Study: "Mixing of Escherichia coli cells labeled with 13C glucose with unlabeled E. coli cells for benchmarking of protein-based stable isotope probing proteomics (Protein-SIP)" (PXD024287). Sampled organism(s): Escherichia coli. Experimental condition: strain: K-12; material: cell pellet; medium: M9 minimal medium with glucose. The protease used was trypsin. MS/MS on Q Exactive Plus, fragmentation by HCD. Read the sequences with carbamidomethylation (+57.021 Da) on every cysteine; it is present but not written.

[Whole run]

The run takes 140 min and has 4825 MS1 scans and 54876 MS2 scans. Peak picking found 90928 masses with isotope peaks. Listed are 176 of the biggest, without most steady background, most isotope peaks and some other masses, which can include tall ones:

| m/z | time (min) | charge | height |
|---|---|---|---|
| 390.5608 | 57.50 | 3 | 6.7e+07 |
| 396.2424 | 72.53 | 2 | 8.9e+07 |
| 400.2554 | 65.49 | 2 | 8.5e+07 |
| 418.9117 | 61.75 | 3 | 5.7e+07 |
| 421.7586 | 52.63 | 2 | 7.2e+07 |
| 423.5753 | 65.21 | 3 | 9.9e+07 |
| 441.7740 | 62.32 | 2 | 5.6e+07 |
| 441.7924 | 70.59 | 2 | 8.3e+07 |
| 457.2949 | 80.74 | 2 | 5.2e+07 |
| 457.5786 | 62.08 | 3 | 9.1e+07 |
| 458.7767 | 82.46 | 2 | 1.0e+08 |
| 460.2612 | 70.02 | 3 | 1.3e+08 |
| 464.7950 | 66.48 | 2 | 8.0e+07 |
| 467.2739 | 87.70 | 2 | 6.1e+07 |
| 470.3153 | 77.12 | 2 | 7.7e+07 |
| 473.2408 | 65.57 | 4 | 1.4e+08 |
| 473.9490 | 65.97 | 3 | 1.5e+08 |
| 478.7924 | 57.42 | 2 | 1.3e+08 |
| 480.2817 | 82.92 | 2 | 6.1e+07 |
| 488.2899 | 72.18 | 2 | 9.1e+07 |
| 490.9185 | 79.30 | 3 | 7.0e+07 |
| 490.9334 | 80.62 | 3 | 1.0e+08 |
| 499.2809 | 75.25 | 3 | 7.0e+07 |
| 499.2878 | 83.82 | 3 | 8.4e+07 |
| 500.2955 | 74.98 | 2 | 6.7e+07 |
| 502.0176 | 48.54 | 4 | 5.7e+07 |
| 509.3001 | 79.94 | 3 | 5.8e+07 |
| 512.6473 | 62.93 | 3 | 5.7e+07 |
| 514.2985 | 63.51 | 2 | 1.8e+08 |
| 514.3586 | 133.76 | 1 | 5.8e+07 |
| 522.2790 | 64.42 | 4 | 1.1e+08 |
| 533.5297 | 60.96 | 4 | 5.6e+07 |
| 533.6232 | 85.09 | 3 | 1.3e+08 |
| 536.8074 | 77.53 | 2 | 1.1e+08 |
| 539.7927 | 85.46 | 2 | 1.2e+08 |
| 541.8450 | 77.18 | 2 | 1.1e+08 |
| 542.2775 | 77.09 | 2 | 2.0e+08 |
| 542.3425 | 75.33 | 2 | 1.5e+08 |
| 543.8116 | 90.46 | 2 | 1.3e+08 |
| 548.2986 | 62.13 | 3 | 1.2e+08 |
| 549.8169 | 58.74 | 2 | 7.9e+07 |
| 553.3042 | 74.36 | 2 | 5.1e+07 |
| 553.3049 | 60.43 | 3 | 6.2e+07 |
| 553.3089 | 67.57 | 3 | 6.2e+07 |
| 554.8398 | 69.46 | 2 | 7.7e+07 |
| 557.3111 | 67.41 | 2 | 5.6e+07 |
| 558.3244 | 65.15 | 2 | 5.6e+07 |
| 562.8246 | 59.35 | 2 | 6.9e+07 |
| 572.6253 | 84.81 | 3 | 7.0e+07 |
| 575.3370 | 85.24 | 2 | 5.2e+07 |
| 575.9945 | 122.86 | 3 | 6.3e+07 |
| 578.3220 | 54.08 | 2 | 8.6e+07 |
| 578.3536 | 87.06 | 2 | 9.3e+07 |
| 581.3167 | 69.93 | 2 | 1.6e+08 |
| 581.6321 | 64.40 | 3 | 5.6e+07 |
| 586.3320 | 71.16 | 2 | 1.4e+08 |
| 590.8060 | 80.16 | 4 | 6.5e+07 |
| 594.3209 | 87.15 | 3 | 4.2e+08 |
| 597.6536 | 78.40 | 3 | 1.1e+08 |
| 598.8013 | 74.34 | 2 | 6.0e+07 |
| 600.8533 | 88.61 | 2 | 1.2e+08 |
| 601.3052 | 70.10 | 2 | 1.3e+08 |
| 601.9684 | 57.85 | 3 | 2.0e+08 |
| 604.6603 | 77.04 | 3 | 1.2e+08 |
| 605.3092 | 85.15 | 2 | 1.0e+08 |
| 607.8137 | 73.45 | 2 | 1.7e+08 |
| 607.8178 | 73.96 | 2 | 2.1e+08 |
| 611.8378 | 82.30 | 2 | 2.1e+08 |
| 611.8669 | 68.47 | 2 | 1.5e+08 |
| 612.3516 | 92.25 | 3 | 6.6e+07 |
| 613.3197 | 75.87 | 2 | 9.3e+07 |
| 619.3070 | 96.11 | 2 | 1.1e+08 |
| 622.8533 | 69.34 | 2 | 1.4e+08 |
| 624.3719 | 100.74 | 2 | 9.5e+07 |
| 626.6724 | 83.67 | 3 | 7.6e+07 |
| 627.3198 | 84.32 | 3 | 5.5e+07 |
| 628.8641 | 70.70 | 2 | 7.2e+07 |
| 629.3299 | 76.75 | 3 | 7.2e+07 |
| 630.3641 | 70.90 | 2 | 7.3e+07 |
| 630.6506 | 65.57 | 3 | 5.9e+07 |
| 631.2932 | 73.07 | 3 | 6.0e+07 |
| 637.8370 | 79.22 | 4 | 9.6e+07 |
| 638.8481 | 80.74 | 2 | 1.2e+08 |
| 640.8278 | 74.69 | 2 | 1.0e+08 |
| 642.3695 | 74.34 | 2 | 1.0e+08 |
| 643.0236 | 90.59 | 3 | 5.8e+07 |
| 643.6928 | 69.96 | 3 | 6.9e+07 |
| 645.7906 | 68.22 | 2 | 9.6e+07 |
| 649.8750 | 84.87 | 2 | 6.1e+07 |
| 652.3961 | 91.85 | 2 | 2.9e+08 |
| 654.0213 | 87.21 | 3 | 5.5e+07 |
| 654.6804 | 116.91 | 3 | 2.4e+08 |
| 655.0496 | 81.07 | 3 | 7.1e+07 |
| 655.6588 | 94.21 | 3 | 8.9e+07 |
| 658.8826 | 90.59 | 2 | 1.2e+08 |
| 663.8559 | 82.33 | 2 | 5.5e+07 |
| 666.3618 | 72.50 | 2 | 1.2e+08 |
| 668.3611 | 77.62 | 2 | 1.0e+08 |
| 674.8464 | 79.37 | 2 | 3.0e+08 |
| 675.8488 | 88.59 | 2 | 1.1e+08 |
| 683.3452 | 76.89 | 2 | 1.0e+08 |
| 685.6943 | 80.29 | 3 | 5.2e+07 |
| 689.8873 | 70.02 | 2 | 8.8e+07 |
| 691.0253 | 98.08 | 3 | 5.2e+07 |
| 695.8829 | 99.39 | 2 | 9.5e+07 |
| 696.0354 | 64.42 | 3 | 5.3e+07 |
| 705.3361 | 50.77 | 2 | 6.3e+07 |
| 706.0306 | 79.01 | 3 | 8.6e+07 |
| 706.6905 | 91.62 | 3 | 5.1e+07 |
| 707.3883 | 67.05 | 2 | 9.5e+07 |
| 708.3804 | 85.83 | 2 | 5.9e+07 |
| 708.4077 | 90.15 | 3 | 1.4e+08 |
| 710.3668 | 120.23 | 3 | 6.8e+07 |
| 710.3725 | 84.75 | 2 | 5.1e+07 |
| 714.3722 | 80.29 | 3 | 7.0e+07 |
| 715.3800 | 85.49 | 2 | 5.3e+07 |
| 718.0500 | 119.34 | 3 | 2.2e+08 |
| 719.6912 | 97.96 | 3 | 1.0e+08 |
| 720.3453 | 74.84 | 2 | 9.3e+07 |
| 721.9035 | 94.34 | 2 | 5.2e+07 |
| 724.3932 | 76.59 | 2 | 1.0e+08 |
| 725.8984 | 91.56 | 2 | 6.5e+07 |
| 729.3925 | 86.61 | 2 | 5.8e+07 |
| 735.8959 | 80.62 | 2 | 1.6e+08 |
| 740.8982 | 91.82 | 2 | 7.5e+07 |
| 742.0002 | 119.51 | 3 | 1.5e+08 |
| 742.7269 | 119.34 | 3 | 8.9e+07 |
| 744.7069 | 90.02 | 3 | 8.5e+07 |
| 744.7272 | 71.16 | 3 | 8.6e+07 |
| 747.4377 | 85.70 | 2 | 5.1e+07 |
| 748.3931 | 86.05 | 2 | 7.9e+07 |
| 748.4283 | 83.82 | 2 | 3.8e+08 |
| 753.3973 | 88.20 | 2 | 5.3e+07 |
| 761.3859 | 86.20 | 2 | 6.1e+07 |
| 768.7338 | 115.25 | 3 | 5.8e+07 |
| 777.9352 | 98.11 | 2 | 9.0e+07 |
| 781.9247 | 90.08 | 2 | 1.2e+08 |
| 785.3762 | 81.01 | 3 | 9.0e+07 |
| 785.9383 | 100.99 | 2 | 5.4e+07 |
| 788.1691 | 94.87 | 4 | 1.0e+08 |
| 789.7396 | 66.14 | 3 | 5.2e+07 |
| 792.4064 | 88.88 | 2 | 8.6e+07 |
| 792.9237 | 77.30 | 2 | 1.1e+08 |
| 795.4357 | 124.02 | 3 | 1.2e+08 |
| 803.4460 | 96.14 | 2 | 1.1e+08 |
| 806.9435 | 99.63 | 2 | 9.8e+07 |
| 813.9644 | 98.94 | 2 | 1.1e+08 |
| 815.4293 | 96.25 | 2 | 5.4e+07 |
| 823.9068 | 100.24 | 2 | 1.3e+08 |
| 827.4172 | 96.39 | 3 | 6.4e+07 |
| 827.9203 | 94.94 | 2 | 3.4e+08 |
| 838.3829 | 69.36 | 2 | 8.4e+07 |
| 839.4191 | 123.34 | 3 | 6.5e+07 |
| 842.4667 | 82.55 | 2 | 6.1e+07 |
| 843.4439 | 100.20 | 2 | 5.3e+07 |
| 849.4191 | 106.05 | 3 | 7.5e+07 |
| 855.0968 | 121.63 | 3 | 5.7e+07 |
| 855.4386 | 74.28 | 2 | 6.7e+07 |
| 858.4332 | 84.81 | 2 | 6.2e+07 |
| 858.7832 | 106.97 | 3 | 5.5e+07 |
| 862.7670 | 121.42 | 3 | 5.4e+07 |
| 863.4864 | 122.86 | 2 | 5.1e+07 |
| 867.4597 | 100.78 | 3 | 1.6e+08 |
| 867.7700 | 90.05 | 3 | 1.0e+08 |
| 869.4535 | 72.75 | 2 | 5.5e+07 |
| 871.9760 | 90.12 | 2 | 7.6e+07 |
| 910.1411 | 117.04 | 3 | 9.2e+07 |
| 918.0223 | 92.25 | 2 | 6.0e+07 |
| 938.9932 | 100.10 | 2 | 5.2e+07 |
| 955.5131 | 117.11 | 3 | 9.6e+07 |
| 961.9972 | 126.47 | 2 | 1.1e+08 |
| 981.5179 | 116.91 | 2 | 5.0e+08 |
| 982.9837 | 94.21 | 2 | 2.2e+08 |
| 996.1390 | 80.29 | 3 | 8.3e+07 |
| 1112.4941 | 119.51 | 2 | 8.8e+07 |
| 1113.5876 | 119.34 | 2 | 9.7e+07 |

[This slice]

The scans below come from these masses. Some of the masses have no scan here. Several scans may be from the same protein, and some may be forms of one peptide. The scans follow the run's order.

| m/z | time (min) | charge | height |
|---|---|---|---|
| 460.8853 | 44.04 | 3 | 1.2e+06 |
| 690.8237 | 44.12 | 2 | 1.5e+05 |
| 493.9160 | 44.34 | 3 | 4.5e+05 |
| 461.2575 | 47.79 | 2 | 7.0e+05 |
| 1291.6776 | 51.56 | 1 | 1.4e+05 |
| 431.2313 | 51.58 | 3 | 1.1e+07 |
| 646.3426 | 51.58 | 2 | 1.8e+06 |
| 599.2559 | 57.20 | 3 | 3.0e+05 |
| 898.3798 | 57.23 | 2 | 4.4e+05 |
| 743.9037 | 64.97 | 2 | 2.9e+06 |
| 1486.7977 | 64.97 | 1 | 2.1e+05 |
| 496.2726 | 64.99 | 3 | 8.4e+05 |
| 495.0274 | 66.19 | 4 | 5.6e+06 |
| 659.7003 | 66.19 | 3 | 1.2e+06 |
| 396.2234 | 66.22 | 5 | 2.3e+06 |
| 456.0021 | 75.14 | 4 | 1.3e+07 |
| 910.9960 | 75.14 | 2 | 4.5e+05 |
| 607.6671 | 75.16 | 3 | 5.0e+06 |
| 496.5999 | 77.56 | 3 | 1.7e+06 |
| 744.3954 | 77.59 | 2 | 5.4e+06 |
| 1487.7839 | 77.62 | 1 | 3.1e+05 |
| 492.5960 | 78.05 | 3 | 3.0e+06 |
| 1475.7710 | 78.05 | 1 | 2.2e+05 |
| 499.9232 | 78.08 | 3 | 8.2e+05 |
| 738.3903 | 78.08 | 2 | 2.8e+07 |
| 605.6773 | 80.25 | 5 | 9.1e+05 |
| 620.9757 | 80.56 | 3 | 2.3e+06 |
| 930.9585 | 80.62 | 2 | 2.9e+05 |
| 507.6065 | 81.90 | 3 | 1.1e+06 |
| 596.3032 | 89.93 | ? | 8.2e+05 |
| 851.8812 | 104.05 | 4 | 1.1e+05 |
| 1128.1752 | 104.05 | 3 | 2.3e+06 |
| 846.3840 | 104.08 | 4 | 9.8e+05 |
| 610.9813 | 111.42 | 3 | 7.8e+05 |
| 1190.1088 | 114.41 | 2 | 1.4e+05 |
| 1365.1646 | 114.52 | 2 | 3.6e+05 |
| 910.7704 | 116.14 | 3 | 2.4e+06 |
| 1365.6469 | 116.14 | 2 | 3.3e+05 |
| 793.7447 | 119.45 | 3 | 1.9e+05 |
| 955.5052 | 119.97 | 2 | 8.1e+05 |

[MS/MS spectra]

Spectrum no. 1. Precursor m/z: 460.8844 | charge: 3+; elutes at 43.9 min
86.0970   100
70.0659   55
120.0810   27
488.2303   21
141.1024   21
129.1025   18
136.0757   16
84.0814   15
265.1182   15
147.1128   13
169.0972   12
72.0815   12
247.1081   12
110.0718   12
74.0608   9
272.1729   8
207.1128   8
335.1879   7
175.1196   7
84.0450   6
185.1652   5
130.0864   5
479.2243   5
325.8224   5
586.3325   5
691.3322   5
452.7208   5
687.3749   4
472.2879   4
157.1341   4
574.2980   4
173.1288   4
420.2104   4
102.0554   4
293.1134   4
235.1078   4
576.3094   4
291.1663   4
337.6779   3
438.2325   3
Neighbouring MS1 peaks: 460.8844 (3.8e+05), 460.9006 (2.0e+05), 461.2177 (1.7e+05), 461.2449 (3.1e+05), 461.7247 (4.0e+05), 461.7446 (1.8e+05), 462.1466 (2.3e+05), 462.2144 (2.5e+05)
Fragment annotation: imm. L/I = 86.0970; imm. P = 70.0659; y9++ = 488.2303; int PA-CO = 141.1024; y1-H2O = 129.1025; imm. Y = 136.0757; imm. K-NH3 = 84.0814; a2 = 265.1182; y1 = 147.1128; int PA = 169.0972; imm. H = 110.0718; y1++ = 74.0608; imm. E-H2O = 84.0450; y1-NH3 = 130.0864; y9-H2O++ = 479.2243; y9+++ = 325.8224; y4 = 420.2104; a1 = 102.0554; b2 = 293.1134; y3 = 291.1663
Peptide candidates:
#1 EYLPASYHEGSK (99%)
Source protein: Bifunctional aldehyde-alcohol dehydrogenase AdhE (adhE, P0A9Q8)

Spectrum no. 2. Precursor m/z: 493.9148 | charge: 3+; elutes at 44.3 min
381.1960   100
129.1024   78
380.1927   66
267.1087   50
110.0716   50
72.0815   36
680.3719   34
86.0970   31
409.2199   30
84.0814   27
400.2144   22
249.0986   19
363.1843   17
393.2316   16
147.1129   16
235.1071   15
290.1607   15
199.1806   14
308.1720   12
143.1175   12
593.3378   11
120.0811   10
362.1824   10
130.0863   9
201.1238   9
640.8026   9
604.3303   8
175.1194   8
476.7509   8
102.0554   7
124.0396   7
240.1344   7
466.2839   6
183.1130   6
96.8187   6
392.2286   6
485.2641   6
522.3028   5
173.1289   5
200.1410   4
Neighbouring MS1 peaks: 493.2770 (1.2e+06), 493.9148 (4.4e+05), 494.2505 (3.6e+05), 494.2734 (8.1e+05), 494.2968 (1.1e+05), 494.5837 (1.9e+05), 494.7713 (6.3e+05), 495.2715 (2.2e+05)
Fragment annotation: y1-H2O = 129.1024; imm. V = 72.0815; imm. K-NH3 = 84.0814; y1 = 147.1129; imm. F = 120.0811; y1-NH3 = 130.0863; y11++ = 640.8026; y5 = 604.3303; imm. E = 102.0554; b2-NH3 = 183.1130; b2 = 200.1410
Peptide candidates:
#1 AKDFEDAVEKAEK (90%)
Source protein: Bifunctional aldehyde-alcohol dehydrogenase AdhE (adhE, P0A9Q8)
Likely also present: GLHSAFTVR [z=2] - y1 = 175.1194; b3 = 308.1720; y4 = 522.3028; y5 = 593.3378; y6 = 680.3719

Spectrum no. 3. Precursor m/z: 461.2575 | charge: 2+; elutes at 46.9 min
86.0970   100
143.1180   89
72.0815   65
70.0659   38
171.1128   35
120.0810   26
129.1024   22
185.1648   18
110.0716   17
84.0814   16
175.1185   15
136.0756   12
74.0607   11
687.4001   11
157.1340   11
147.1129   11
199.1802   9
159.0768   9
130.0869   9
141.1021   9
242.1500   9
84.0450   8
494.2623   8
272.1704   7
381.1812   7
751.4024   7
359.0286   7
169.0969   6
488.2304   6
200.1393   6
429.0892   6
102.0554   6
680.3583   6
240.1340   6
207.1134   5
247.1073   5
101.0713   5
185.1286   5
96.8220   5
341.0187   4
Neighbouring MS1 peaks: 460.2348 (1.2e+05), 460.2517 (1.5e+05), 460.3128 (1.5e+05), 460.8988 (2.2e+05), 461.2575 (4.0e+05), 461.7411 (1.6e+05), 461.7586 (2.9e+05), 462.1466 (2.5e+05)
Fragment annotation: imm. L/I = 86.0970; a2 = 143.1180; imm. V = 72.0815; b2 = 171.1128; y1-H2O = 129.1024; imm. K-NH3 = 84.0814; y7-CH4SO = 687.4001; y1 = 147.1129; int AS = 159.0768; y1-NH3 = 130.0869; b3 = 242.1500; y4 = 494.2623; y3 = 381.1812; y7 = 751.4024; y6 = 680.3583
Peptide candidates:
#1 AVASVLM(+15.99)SK (99%)
Source protein: Bifunctional aldehyde-alcohol dehydrogenase AdhE (adhE, P0A9Q8)

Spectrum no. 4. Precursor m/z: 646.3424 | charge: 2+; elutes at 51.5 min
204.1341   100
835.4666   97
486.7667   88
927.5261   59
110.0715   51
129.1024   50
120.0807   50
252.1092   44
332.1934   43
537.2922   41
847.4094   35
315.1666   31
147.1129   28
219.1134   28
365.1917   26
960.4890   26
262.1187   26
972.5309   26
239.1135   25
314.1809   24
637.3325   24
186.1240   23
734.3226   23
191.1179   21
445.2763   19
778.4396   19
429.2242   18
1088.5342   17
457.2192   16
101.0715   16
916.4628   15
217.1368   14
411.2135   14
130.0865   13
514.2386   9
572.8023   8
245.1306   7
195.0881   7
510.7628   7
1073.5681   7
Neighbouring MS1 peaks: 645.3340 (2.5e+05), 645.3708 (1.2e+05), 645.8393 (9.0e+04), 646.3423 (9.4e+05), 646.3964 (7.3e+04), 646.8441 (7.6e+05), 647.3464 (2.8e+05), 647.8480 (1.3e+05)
Fragment annotation: y2 = 204.1341; y8 = 835.4666; y9++ = 486.7667; imm. H = 110.0715; y1-H2O = 129.1024; imm. F = 120.0807; int HGG = 252.1092; y3 = 332.1934; y10++ = 537.2922; b8 = 847.4094; y3-NH3 = 315.1666; y1 = 147.1129; b2 = 219.1134; b9 = 960.4890; y9 = 972.5309; int TH = 239.1135; y3-H2O = 314.1809; p-H2O++ = 637.3325; y2-H2O = 186.1240; b7 = 734.3226; a2 = 191.1179; y4 = 445.2763; y7 = 778.4396; a4 = 429.2242; b10 = 1088.5342; b4 = 457.2192; imm. Q = 101.0715; y1-NH3 = 130.0865; b5 = 514.2386; y11++ = 572.8023; int HG = 195.0881; y10 = 1073.5681
Peptide candidates:
#1 FATHGGYLLQGK (99%)
Source protein: Bifunctional aldehyde-alcohol dehydrogenase AdhE (adhE, P0A9Q8)

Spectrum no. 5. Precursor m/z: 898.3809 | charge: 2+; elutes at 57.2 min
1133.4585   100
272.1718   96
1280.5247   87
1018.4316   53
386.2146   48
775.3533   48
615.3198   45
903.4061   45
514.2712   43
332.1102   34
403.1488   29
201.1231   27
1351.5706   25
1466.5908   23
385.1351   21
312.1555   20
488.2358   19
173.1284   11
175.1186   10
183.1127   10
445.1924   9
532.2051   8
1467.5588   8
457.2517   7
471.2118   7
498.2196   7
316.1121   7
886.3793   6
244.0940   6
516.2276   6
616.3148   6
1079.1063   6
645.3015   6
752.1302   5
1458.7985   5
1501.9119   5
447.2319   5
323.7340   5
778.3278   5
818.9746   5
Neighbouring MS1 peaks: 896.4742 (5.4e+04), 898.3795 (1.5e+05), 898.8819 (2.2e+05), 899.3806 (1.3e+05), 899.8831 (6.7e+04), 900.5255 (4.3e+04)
Fragment annotation: y10 = 1133.4585; y2 = 272.1718; y11 = 1280.5247; y9 = 1018.4316; y3 = 386.2146; y7 = 775.3533; y6 = 615.3198; y8 = 903.4061; y5 = 514.2712; int SED = 332.1102; b2 = 201.1231; y12 = 1351.5706; y13 = 1466.5908; b3-H2O = 312.1555; a5 = 488.2358; a2 = 173.1284; y1 = 175.1186; b2-H2O = 183.1127; b4 = 445.1924; y4 = 457.2517; b5-H2O = 498.2196; int EDA = 316.1121; y8-NH3 = 886.3793; int DQ = 244.0940; b5 = 516.2276; b7 = 778.3278
Peptide candidates:
#1 LSEDAFDDQCTGANPR (99%)
Source protein: Bifunctional aldehyde-alcohol dehydrogenase AdhE (adhE, P0A9Q8)

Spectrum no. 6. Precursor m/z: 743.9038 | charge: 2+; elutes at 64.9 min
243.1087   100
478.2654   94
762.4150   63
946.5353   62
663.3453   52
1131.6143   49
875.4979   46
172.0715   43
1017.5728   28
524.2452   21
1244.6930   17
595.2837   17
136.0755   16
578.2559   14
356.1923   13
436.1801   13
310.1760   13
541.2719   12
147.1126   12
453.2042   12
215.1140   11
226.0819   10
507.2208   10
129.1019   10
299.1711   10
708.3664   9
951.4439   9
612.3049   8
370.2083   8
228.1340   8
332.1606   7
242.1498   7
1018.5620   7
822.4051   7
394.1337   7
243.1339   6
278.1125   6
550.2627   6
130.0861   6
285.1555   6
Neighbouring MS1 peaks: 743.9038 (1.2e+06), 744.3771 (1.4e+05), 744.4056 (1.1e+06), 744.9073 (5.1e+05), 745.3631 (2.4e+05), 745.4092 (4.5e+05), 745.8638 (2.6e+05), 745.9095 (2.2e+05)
Fragment annotation: b3 = 243.1087; y4 = 478.2654; y7 = 762.4150; y9 = 946.5353; y6 = 663.3453; y11 = 1131.6143; y8 = 875.4979; b2 = 172.0715; y10 = 1017.5728; b6-NH3 = 524.2452; y12 = 1244.6930; b7-NH3 = 595.2837; imm. Y = 136.0755; b4 = 356.1923; y2 = 310.1760; b6 = 541.2719; y1 = 147.1126; b5-NH3 = 453.2042; a3 = 215.1140; b3-NH3 = 226.0819; y1-H2O = 129.1019; int ALN = 299.1711; b8-NH3 = 708.3664; b7 = 612.3049; int ALNA = 370.2083; int LN = 228.1340; int PAY = 332.1606; int GAL = 242.1498; y1-NH3 = 130.0861; int VGQ = 285.1555
Peptide candidates:
#1 NGALNAAIVGQPAYK (99%)
Source protein: Bifunctional aldehyde-alcohol dehydrogenase AdhE (adhE, P0A9Q8)

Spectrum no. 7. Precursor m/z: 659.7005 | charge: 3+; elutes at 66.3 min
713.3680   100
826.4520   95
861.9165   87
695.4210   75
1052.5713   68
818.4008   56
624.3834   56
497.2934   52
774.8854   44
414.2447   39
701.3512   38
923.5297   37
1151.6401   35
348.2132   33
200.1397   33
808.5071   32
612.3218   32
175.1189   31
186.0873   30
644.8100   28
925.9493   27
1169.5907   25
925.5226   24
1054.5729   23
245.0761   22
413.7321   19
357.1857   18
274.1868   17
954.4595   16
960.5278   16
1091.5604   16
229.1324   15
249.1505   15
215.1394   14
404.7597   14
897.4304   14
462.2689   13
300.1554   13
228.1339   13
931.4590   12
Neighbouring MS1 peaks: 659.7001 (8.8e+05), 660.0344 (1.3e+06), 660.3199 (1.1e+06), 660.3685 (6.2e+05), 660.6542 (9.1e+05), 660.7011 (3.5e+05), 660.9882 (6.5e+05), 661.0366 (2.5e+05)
Fragment annotation: y6 = 713.3680; y7 = 826.4520; b7 = 695.4210; b10 = 1052.5713; b6 = 624.3834; y4 = 497.2934; b4 = 414.2447; b9 = 923.5297; b11 = 1151.6401; b7++ = 348.2132; b8 = 808.5071; y5 = 612.3218; y1 = 175.1189; y10 = 1169.5907; y8 = 925.5226; y9 = 1054.5729; int DE = 245.0761; y7++ = 413.7321; y6++ = 357.1857; y4++ = 249.1505; int IT = 215.1394; b8++ = 404.7597; b9++ = 462.2689; int ALD = 300.1554
Peptide candidates:
#1 RGSLPIALDEVITDGHKR (99%)
Source protein: Bifunctional aldehyde-alcohol dehydrogenase AdhE (adhE, P0A9Q8)

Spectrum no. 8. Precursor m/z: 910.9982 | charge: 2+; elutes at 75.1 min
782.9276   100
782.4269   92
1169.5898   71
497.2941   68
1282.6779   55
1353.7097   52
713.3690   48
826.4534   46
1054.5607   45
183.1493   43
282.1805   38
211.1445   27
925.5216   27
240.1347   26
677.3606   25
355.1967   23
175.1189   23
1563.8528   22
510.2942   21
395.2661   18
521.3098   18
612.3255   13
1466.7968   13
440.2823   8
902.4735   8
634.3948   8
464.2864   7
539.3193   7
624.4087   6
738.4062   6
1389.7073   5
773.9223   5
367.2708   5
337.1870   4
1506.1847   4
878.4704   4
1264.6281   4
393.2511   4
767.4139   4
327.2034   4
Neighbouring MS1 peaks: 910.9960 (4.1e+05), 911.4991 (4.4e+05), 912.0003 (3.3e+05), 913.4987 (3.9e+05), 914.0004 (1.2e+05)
Against scan 7, this peptide measures about 156.10 Da lighter. Recurring here: scan 7's y1, y4, y5, y6, y7, y8, y9 and y10. Shifted by that mass: that scan's b7 to 539.3193 (b6 here).
Fragment annotation: y14++ isotope = 782.9276; y14++ = 782.4269; y10 = 1169.5898; y4 = 497.2941; y11 = 1282.6779; y12 = 1353.7097; y6 = 713.3690; y7 = 826.4534; y9 = 1054.5607; int LP-CO = 183.1493; int PIA = 282.1805; int LP = 211.1445; y8 = 925.5216; b3-H2O = 240.1347; y12++ = 677.3606; b4 = 355.1967; y1 = 175.1189; y14 = 1563.8528; int PIALD = 510.2942; int LPIA = 395.2661; b6-H2O = 521.3098; y5 = 612.3255; y13 = 1466.7968; b7-H2O = 634.3948; b6 = 539.3193; y14-NH3++ = 773.9223; b4-H2O = 337.1870; b9-H2O = 878.4704; a4 = 327.2034
Peptide candidates:
#1 GSLPIALDEVITDGHKR (99%)
Source protein: Bifunctional aldehyde-alcohol dehydrogenase AdhE (adhE, P0A9Q8)

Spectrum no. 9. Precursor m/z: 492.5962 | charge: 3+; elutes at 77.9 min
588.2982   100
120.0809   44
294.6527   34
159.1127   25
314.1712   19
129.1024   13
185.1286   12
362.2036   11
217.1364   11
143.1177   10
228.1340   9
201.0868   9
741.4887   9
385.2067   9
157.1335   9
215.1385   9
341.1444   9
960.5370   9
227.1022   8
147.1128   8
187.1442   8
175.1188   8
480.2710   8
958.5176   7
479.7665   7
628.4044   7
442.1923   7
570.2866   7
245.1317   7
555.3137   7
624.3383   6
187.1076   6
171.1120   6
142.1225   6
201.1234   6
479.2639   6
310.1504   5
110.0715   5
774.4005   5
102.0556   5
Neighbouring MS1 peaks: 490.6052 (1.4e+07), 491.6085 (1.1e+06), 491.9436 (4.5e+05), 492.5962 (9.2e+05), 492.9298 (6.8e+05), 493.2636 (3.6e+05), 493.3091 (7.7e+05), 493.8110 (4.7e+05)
Fragment annotation: y5 = 588.2982; imm. F = 120.0809; y5++ = 294.6527; int SV-CO = 159.1127; b3 = 314.1712; y1-H2O = 129.1024; b2 = 185.1286; y3 = 362.2036; int AE = 201.0868; int AELA = 385.2067; a2 = 157.1335; int PEN = 341.1444; int PE = 227.1022; y1 = 147.1128; int PENT = 442.1923; y5-H2O = 570.2866; b6 = 555.3137; int SV = 187.1076; y7 = 774.4005; imm. E = 102.0556
Peptide candidates:
#1 IAELAGFSVPENTK (99%)
Source protein: Bifunctional aldehyde-alcohol dehydrogenase AdhE (adhE, P0A9Q8)

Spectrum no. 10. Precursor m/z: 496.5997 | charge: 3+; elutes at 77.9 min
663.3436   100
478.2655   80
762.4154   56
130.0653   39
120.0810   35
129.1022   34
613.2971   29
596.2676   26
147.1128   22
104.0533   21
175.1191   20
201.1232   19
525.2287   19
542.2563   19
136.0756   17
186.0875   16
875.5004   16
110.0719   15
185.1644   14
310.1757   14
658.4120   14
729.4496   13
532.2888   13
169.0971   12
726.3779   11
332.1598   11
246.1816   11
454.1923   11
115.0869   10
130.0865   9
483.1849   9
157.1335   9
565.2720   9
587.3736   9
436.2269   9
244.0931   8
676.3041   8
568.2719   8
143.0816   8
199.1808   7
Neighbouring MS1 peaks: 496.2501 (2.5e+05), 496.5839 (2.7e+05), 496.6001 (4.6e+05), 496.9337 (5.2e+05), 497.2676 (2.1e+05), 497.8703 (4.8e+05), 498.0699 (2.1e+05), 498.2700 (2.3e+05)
Against scan 6, the neutral mass is about 0.98 Da heavier. The peaks in common include scan 6's y1, y2, y4, y6, y7 and y8. Moved by the same mass: scan 6's b3 to 244.0931, b6 to 542.2563, b7 to 613.2971.
Fragment annotation: y6 = 663.3436; y4 = 478.2655; y7 = 762.4154; y1-H2O = 129.1022; b7 = 613.2971; b7-NH3 = 596.2676; y1 = 147.1128; b6-NH3 = 525.2287; b6 = 542.2563; imm. Y = 136.0756; int NA = 186.0875; y8 = 875.5004; y2 = 310.1757; int PA = 169.0971; b8 = 726.3779; int PAY = 332.1598; b5-NH3 = 454.1923; int AA-CO = 115.0869; y1-NH3 = 130.0865; b3 = 244.0931; int AA = 143.0816
Peptide candidates:
#1 N(+0.98)GALNAAIVGQPAYK (85%)
#2 another sequence or form (15%)
Source protein: Bifunctional aldehyde-alcohol dehydrogenase AdhE (adhE, P0A9Q8)

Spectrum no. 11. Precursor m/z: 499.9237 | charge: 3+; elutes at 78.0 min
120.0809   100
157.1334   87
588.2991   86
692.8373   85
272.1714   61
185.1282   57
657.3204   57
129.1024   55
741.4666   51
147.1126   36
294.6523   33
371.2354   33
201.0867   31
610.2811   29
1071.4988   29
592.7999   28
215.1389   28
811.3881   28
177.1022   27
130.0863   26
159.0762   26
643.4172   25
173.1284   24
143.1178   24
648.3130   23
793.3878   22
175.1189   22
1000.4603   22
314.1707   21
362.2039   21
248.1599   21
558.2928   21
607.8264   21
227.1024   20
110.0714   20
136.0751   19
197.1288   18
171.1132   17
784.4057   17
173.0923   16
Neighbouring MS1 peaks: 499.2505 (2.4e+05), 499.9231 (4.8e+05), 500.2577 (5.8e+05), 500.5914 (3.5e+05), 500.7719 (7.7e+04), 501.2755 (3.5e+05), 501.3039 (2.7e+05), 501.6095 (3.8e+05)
Fragment annotation: no ion series assigned
Peptide candidates: unidentified

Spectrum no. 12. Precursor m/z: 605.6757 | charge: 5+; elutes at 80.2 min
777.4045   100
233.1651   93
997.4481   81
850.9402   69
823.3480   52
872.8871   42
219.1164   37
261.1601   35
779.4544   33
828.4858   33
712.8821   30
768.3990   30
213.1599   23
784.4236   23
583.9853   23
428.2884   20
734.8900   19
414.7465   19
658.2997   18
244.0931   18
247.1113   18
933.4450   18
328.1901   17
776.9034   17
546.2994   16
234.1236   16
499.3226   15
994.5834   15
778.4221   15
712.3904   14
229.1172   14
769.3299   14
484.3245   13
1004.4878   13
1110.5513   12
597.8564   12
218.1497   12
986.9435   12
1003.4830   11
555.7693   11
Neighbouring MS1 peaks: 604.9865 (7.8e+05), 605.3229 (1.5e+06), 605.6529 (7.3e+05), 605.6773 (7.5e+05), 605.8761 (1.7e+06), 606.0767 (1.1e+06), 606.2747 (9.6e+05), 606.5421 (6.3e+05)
Fragment annotation: no ion series assigned
Peptide candidates: unknown

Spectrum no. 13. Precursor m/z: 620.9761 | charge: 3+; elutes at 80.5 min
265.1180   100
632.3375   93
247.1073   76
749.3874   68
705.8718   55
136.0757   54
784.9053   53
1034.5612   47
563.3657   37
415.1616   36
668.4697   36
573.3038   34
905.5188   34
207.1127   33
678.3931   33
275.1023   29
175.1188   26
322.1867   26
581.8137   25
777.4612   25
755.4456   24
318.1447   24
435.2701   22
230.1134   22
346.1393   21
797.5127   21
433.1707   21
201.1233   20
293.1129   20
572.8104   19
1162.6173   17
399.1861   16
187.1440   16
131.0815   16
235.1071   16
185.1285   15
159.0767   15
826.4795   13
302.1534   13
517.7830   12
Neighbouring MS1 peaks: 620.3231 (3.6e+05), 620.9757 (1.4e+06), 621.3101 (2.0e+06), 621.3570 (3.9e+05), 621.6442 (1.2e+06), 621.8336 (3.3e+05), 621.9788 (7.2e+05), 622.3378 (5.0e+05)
Fragment annotation: a2 = 265.1180; y10++ = 632.3375; y12++ = 749.3874; y11++ = 705.8718; imm. Y = 136.0757; y13++ = 784.9053; y8 = 1034.5612; y4 = 563.3657; y9-NH3++ = 573.3038; y7 = 905.5188; int YA-CO = 207.1127; y5 = 678.3931; b2-H2O = 275.1023; y1 = 175.1188; y2 = 322.1867; y9++ = 581.8137; y6 = 777.4612; y3 = 435.2701; int TQ = 230.1134; b3-H2O = 346.1393; b4-H2O = 433.1707; b2 = 293.1129; y9-H2O++ = 572.8104; y9 = 1162.6173; int AS-CO = 131.0815; int YA = 235.1071; int AS = 159.0767; y8++ = 517.7830
Peptide candidates:
#1 EYASFTQEQVDKIFR (99%)
Source protein: Bifunctional aldehyde-alcohol dehydrogenase AdhE (adhE, P0A9Q8)

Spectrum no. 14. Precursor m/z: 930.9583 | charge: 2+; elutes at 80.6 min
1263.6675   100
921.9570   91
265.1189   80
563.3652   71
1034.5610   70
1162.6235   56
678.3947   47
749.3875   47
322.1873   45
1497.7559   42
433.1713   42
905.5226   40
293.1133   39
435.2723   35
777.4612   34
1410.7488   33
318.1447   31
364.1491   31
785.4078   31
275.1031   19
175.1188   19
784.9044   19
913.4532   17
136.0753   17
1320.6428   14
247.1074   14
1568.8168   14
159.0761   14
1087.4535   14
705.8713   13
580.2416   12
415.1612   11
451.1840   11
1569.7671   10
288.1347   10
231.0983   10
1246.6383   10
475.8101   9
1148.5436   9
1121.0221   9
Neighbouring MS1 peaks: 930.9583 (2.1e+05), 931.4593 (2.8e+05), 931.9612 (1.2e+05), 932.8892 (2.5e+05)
The same neutral mass as scan 13, in a different charge state and at about the same time. Recurring here: scan 13's y5, y6, y7, y8, y9, y11++, y12++ and y13++.
Fragment annotation: y10 = 1263.6675; p-H2O++ = 921.9570; a2 = 265.1189; y4 = 563.3652; y8 = 1034.5610; y9 = 1162.6235; y5 = 678.3947; y12++ = 749.3875; y2 = 322.1873; y12 = 1497.7559; b4-H2O = 433.1713; y7 = 905.5226; b2 = 293.1133; y3 = 435.2723; y6 = 777.4612; y11 = 1410.7488; b3 = 364.1491; y13++ isotope = 785.4078; b2-H2O = 275.1031; y1 = 175.1188; y13++ = 784.9044; imm. Y = 136.0753; y13 = 1568.8168; int AS = 159.0761; y11++ = 705.8713; b5-H2O = 580.2416; b4 = 451.1840; y10-NH3 = 1246.6383
Peptide candidates:
#1 EYASFTQEQVDKIFR (99%)
Source protein: Bifunctional aldehyde-alcohol dehydrogenase AdhE (adhE, P0A9Q8)

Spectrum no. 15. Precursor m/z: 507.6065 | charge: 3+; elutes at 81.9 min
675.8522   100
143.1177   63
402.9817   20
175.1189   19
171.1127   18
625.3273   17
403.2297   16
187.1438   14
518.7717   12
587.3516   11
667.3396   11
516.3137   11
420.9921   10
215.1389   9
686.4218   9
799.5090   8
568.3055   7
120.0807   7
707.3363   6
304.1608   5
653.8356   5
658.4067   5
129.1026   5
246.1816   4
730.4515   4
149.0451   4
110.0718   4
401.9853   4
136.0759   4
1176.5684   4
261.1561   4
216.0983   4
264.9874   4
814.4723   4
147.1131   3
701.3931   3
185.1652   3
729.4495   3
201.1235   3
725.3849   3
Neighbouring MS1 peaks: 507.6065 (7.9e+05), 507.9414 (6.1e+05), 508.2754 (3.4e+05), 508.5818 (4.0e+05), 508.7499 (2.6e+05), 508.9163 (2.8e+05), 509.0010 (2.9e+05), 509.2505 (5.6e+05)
Fragment annotation: y12++ = 675.8522; a2 = 143.1177; y1 = 175.1189; b2 = 171.1127; y11++ = 625.3273; y3 = 403.2297; y9++ = 518.7717; y5 = 587.3516; y12-NH3++ = 667.3396; y4 = 516.3137; y10++ = 568.3055; b7 = 707.3363; y2 = 304.1608; int TN = 216.0983; y7 = 814.4723; y6 = 701.3931; int VT = 201.1235; y13++ = 725.3849
Peptide candidates:
#1 AVTNVAELNALVER and a sodium ion in place of a proton (+21.982 Da), position not fixed by the fragments (90%)
Source protein: Bifunctional aldehyde-alcohol dehydrogenase AdhE (adhE, P0A9Q8)

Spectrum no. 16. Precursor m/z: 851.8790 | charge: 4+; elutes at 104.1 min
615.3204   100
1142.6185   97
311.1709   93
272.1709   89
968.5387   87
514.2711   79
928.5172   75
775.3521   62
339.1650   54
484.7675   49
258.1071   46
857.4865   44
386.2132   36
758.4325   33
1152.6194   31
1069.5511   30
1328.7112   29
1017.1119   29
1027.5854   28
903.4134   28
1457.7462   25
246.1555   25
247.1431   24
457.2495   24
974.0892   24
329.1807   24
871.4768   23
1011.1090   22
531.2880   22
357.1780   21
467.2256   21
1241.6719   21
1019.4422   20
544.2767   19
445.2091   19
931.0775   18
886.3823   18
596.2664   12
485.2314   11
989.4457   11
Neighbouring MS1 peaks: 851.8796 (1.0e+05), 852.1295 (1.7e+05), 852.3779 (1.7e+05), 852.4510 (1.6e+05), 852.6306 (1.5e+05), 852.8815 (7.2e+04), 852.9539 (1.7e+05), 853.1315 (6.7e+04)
Fragment annotation: y6 = 615.3204; y2 = 272.1709; y5 = 514.2711; y7 = 775.3521; b4-H2O = 339.1650; b3 = 258.1071; y3 = 386.2132; y8 = 903.4134; y4 = 457.2495; y26+++ = 974.0892; a4 = 329.1807; b4 = 357.1780; b5-H2O = 467.2256; y25+++ = 931.0775; y8-NH3 = 886.3823; b6-H2O = 596.2664; b5 = 485.2314
Peptide candidates:
#1 EAGVQEADFLANVDKLSEDAFDDQCTGANPR, carrying a sodium ion in place of a proton (+21.982 Da) at an undetermined site (40%)
#2 another sequence or form (60%)
Source protein: Bifunctional aldehyde-alcohol dehydrogenase AdhE (adhE, P0A9Q8), if the peptide is right

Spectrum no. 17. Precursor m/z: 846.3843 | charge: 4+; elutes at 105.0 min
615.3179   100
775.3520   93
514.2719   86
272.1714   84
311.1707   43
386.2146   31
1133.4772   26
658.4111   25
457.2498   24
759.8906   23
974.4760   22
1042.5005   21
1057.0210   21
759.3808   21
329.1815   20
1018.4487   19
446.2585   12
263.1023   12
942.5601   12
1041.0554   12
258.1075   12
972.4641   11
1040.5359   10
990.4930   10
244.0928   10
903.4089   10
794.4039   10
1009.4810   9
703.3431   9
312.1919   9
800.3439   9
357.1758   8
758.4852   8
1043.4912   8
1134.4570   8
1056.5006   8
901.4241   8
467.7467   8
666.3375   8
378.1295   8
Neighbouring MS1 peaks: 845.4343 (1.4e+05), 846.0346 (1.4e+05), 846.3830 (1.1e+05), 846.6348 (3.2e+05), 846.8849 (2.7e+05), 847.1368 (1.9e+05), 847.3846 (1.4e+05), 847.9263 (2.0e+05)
Compared with scan 5, the neutral mass is about 1586.76 Da heavier. The peaks in common include that scan's y3, y4, y5, y6, y7, y8, y9 and y10.
Fragment annotation: y6 = 615.3179; y7 = 775.3520; y5 = 514.2719; y2 = 272.1714; y3 = 386.2146; y10 = 1133.4772; y4 = 457.2498; a4 = 329.1815; y9 = 1018.4487; int DF = 263.1023; b3 = 258.1075; int DQ = 244.0928; y8 = 903.4089; b8 = 800.3439; b4 = 357.1758; b20-NH3++ = 1043.4912; int FDD = 378.1295
Peptide candidates:
#1 EAGVQEADFLANVDKLSEDAFDDQCTGANPR (90%)
Source protein: Bifunctional aldehyde-alcohol dehydrogenase AdhE (adhE, P0A9Q8)

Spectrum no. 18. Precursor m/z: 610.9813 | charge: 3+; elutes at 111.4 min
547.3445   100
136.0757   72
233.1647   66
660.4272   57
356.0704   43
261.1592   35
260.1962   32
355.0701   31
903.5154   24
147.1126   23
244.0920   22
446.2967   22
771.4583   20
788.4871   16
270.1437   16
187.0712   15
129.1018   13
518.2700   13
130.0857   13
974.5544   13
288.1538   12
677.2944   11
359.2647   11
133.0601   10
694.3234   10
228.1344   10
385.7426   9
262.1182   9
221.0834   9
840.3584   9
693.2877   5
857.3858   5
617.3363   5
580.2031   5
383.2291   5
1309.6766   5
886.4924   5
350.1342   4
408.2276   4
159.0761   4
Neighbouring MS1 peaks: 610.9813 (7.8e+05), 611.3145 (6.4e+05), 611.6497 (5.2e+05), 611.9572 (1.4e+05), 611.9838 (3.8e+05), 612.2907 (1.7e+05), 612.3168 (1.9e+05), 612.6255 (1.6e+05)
Fragment annotation: y5 = 547.3445; imm. Y = 136.0757; a2 = 233.1647; y6 = 660.4272; b2 = 261.1592; y2 = 260.1962; y8 = 903.5154; y1 = 147.1126; int DQ = 244.0920; y4 = 446.2967; y7-NH3 = 771.4583; y7 = 788.4871; int TSV-H2O = 270.1437; int AD = 187.0712; y1-H2O = 129.1018; y1-NH3 = 130.0857; y9 = 974.5544; int TSV = 288.1538; b6-NH3 = 677.2944; y3 = 359.2647; b6 = 694.3234; y7-H2O++ = 385.7426; int FN = 262.1182; b7-NH3 = 840.3584; b7 = 857.3858; y8-NH3 = 886.4924; int YAD = 350.1342; b3 = 408.2276; int AD-CO = 159.0761
Peptide candidates:
#1 FLFNN(+0.98)GYADQITSVLK (70%)
#2 FLFN(+0.98)NGYADQITSVLK (25%)
The site of the modification is ambiguous.
Source protein: Bifunctional aldehyde-alcohol dehydrogenase AdhE (adhE, P0A9Q8)

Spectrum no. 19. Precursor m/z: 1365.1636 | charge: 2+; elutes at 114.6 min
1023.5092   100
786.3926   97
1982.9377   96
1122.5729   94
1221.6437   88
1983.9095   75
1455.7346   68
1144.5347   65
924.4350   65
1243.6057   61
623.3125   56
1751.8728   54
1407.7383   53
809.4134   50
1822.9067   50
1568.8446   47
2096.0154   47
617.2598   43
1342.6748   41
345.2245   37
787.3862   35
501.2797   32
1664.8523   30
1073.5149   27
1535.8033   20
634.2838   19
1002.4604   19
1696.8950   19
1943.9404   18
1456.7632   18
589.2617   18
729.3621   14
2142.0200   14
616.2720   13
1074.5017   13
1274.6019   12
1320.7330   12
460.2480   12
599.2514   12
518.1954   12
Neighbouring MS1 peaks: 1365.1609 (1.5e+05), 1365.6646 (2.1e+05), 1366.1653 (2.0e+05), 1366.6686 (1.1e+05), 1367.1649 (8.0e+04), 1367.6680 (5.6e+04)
Fragment annotation: y9 = 1023.5092; y18 = 1982.9377; y10 = 1122.5729; y11 = 1221.6437; y8 = 924.4350; y5 = 623.3125; y16 = 1751.8728; y13 = 1407.7383; y7 = 809.4134; y17 = 1822.9067; y19 = 2096.0154; b6-NH3 = 617.2598; y3 = 345.2245; y15 = 1664.8523; y14 = 1535.8033; b6 = 634.2838; b7-H2O = 729.3621; b6-H2O = 616.2720; y12 = 1320.7330; y4 = 460.2480; b5-NH3 = 518.1954
Peptide candidates:
#1 TFDNGVICASEQSVVVVDSVYDAVR (99%)
Source protein: Bifunctional aldehyde-alcohol dehydrogenase AdhE (adhE, P0A9Q8)

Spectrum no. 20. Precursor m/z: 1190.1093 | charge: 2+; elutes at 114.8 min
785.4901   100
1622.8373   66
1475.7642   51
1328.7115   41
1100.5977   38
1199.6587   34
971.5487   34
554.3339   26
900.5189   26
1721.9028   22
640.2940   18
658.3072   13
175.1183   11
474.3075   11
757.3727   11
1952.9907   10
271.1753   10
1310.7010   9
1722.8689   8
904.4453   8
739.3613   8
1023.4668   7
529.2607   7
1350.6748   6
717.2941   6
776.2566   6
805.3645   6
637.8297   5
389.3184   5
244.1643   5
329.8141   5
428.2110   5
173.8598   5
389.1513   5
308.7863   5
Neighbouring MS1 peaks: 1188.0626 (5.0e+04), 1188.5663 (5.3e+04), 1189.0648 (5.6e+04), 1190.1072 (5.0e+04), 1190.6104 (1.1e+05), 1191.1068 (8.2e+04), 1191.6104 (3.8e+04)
Fragment annotation: y7 = 785.4901; y14 = 1622.8373; y13 = 1475.7642; y12 = 1328.7115; y10 = 1100.5977; y11 = 1199.6587; y9 = 971.5487; y8 = 900.5189; y15 = 1721.9028; b7-H2O = 640.2940; b7 = 658.3072; y1 = 175.1183; y4 = 474.3075; b8 = 757.3727; y12-H2O = 1310.7010; b9 = 904.4453; b8-H2O = 739.3613; b6 = 529.2607; b5 = 428.2110
Peptide candidates:
#1 AAGVETEVFFEVEADPTLSIVR (99%)
Source protein: Bifunctional aldehyde-alcohol dehydrogenase AdhE (adhE, P0A9Q8)

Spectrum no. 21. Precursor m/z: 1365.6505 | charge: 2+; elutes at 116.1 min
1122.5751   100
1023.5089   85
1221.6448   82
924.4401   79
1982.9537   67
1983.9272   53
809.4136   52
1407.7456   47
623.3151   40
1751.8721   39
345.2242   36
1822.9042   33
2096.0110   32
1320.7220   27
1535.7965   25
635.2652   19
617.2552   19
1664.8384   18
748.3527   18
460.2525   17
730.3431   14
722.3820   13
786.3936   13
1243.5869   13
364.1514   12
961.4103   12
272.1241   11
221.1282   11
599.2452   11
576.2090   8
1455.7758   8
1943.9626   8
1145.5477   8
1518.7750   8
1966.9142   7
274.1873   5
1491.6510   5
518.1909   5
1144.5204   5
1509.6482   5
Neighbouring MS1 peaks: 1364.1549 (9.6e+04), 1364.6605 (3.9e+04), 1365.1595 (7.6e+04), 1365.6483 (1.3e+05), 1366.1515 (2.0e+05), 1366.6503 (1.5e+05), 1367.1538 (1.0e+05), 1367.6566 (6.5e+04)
Against scan 19, the neutral mass is about 0.97 Da heavier. Shared peaks include that scan's y12, y13, y14, y15, y16, y17, y18 and y19. Moved by the same mass: scan 19's b6 to 635.2652.
Fragment annotation: y10 = 1122.5751; y9 = 1023.5089; y11 = 1221.6448; y8 = 924.4401; y18 = 1982.9537; y7 = 809.4136; y13 = 1407.7456; y5 = 623.3151; y16 = 1751.8721; y3 = 345.2242; y17 = 1822.9042; y19 = 2096.0110; y12 = 1320.7220; y14 = 1535.7965; b6 = 635.2652; b6-H2O = 617.2552; y15 = 1664.8384; b7 = 748.3527; y4 = 460.2525; b7-H2O = 730.3431; y6 = 722.3820; b3 = 364.1514; b9-H2O = 961.4103; int N(+0.98)GV = 272.1241; a2 = 221.1282; y14-NH3 = 1518.7750; y2 = 274.1873; b14-H2O = 1491.6510; b5-H2O = 518.1909; b14 = 1509.6482
Peptide candidates:
#1 TFDN(+0.98)GVICASEQSVVVVDSVYDAVR (95%)
Source protein: Bifunctional aldehyde-alcohol dehydrogenase AdhE (adhE, P0A9Q8)

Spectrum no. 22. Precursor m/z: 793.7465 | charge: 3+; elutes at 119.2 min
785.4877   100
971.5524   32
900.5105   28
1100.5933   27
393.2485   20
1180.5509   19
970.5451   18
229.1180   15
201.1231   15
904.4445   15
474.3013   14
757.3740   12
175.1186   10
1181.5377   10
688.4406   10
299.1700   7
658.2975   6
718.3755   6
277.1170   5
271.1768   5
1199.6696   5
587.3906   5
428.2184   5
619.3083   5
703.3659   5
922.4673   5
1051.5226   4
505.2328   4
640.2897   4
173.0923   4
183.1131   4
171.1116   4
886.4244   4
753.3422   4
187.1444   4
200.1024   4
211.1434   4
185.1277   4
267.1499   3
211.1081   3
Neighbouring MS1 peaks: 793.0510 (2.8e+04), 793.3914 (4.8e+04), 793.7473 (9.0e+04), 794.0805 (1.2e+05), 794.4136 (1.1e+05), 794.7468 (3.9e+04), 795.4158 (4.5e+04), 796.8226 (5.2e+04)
Same neutral mass as scan 20, at another charge, but 4 min later. The peaks in common include scan 20's b9, y1, y4, y7, y8, y9, y10 and y11.
Fragment annotation: y7 = 785.4877; y9 = 971.5524; y8 = 900.5105; y10 = 1100.5933; y7++ = 393.2485; b11 = 1180.5509; int VE = 229.1180; int LS = 201.1231; b9 = 904.4445; y4 = 474.3013; b8 = 757.3740; y1 = 175.1186; y6 = 688.4406; b4 = 299.1700; b7 = 658.2975; int FE = 277.1170; a4 = 271.1768; y11 = 1199.6696; y5 = 587.3906; b5 = 428.2184; b10 = 1051.5226; int FEVE = 505.2328; b7-H2O = 640.2897; int LS-H2O = 183.1131; b9-H2O = 886.4244; b3 = 200.1024; int VE-H2O = 211.1081
Peptide candidates:
#1 AAGVETEVFFEVEADPTLSIVR (90%)
Source protein: Bifunctional aldehyde-alcohol dehydrogenase AdhE (adhE, P0A9Q8)

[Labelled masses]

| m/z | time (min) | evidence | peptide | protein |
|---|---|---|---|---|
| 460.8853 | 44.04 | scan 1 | EYLPASYHEGSK | adhE |
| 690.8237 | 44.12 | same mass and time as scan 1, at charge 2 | EYLPASYHEGSK | adhE |
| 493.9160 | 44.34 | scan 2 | AKDFEDAVEKAEK | adhE |
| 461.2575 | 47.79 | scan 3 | AVASVLM(+15.99)SK | adhE |
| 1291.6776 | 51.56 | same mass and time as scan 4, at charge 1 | FATHGGYLLQGK | adhE |
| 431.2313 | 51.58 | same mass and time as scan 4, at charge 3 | FATHGGYLLQGK | adhE |
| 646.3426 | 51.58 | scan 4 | FATHGGYLLQGK | adhE |
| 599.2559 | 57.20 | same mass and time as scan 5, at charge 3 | LSEDAFDDQCTGANPR | adhE |
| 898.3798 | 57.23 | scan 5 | LSEDAFDDQCTGANPR | adhE |
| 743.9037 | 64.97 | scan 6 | NGALNAAIVGQPAYK | adhE |
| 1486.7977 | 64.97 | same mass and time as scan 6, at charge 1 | NGALNAAIVGQPAYK | adhE |
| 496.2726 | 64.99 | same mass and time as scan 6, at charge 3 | NGALNAAIVGQPAYK | adhE |
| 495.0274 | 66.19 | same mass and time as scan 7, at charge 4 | RGSLPIALDEVITDGHKR | adhE |
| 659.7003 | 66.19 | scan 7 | RGSLPIALDEVITDGHKR | adhE |
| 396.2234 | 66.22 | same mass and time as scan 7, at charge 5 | RGSLPIALDEVITDGHKR | adhE |
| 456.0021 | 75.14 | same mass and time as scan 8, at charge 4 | GSLPIALDEVITDGHKR | adhE |
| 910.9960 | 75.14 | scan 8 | GSLPIALDEVITDGHKR | adhE |
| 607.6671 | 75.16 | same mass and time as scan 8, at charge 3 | GSLPIALDEVITDGHKR | adhE |
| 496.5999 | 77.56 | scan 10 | N(+0.98)GALNAAIVGQPAYK | adhE |
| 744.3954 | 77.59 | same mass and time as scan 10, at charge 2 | N(+0.98)GALNAAIVGQPAYK | adhE |
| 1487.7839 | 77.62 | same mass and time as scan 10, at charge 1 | N(+0.98)GALNAAIVGQPAYK | adhE |
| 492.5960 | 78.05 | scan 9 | IAELAGFSVPENTK | adhE |
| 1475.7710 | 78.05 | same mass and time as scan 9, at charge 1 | IAELAGFSVPENTK | adhE |
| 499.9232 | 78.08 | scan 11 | not assigned | - |
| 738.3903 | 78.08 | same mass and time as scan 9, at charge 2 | IAELAGFSVPENTK | adhE |
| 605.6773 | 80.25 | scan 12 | not assigned | - |
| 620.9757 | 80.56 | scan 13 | EYASFTQEQVDKIFR | adhE |
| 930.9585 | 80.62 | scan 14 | EYASFTQEQVDKIFR | adhE |
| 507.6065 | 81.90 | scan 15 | AVTNVAELNALVER, carrying a sodium ion in place of a proton (+21.982 Da) at an undetermined site | adhE |
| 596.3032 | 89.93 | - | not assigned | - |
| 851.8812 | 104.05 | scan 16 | EAGVQEADFLANVDKLSEDAFDDQCTGANPR with a sodium ion in place of a proton (+21.982 Da); the site is not settled (only a guess) | adhE, if the peptide is right |
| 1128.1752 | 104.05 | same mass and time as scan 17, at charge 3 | EAGVQEADFLANVDKLSEDAFDDQCTGANPR | adhE |
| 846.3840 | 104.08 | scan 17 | EAGVQEADFLANVDKLSEDAFDDQCTGANPR | adhE |
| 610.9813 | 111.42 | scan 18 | FLFNN(+0.98)GYADQITSVLK (site uncertain) | adhE |
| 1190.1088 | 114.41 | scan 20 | AAGVETEVFFEVEADPTLSIVR | adhE |
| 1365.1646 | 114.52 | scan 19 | TFDNGVICASEQSVVVVDSVYDAVR | adhE |
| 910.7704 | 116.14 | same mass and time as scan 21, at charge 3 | TFDN(+0.98)GVICASEQSVVVVDSVYDAVR | adhE |
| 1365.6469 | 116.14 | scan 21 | TFDN(+0.98)GVICASEQSVVVVDSVYDAVR | adhE |
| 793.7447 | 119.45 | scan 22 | AAGVETEVFFEVEADPTLSIVR | adhE |
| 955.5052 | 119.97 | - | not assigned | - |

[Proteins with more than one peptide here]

- Scans 1, 2, 3, 4, 5, 6, 7, 8, 9, 10, 13, 14, 15, 17, 18, 19, 20, 21 and 22: 15 peptides of Bifunctional aldehyde-alcohol dehydrogenase AdhE (adhE, P0A9Q8). These scans cover residues 2-15, 22-36, 230-263, 266-277, 289-317, 346-358, 464-481, 489-526, 684-695 and 817-847 of its 891 residues. Scan 16 may belong here too.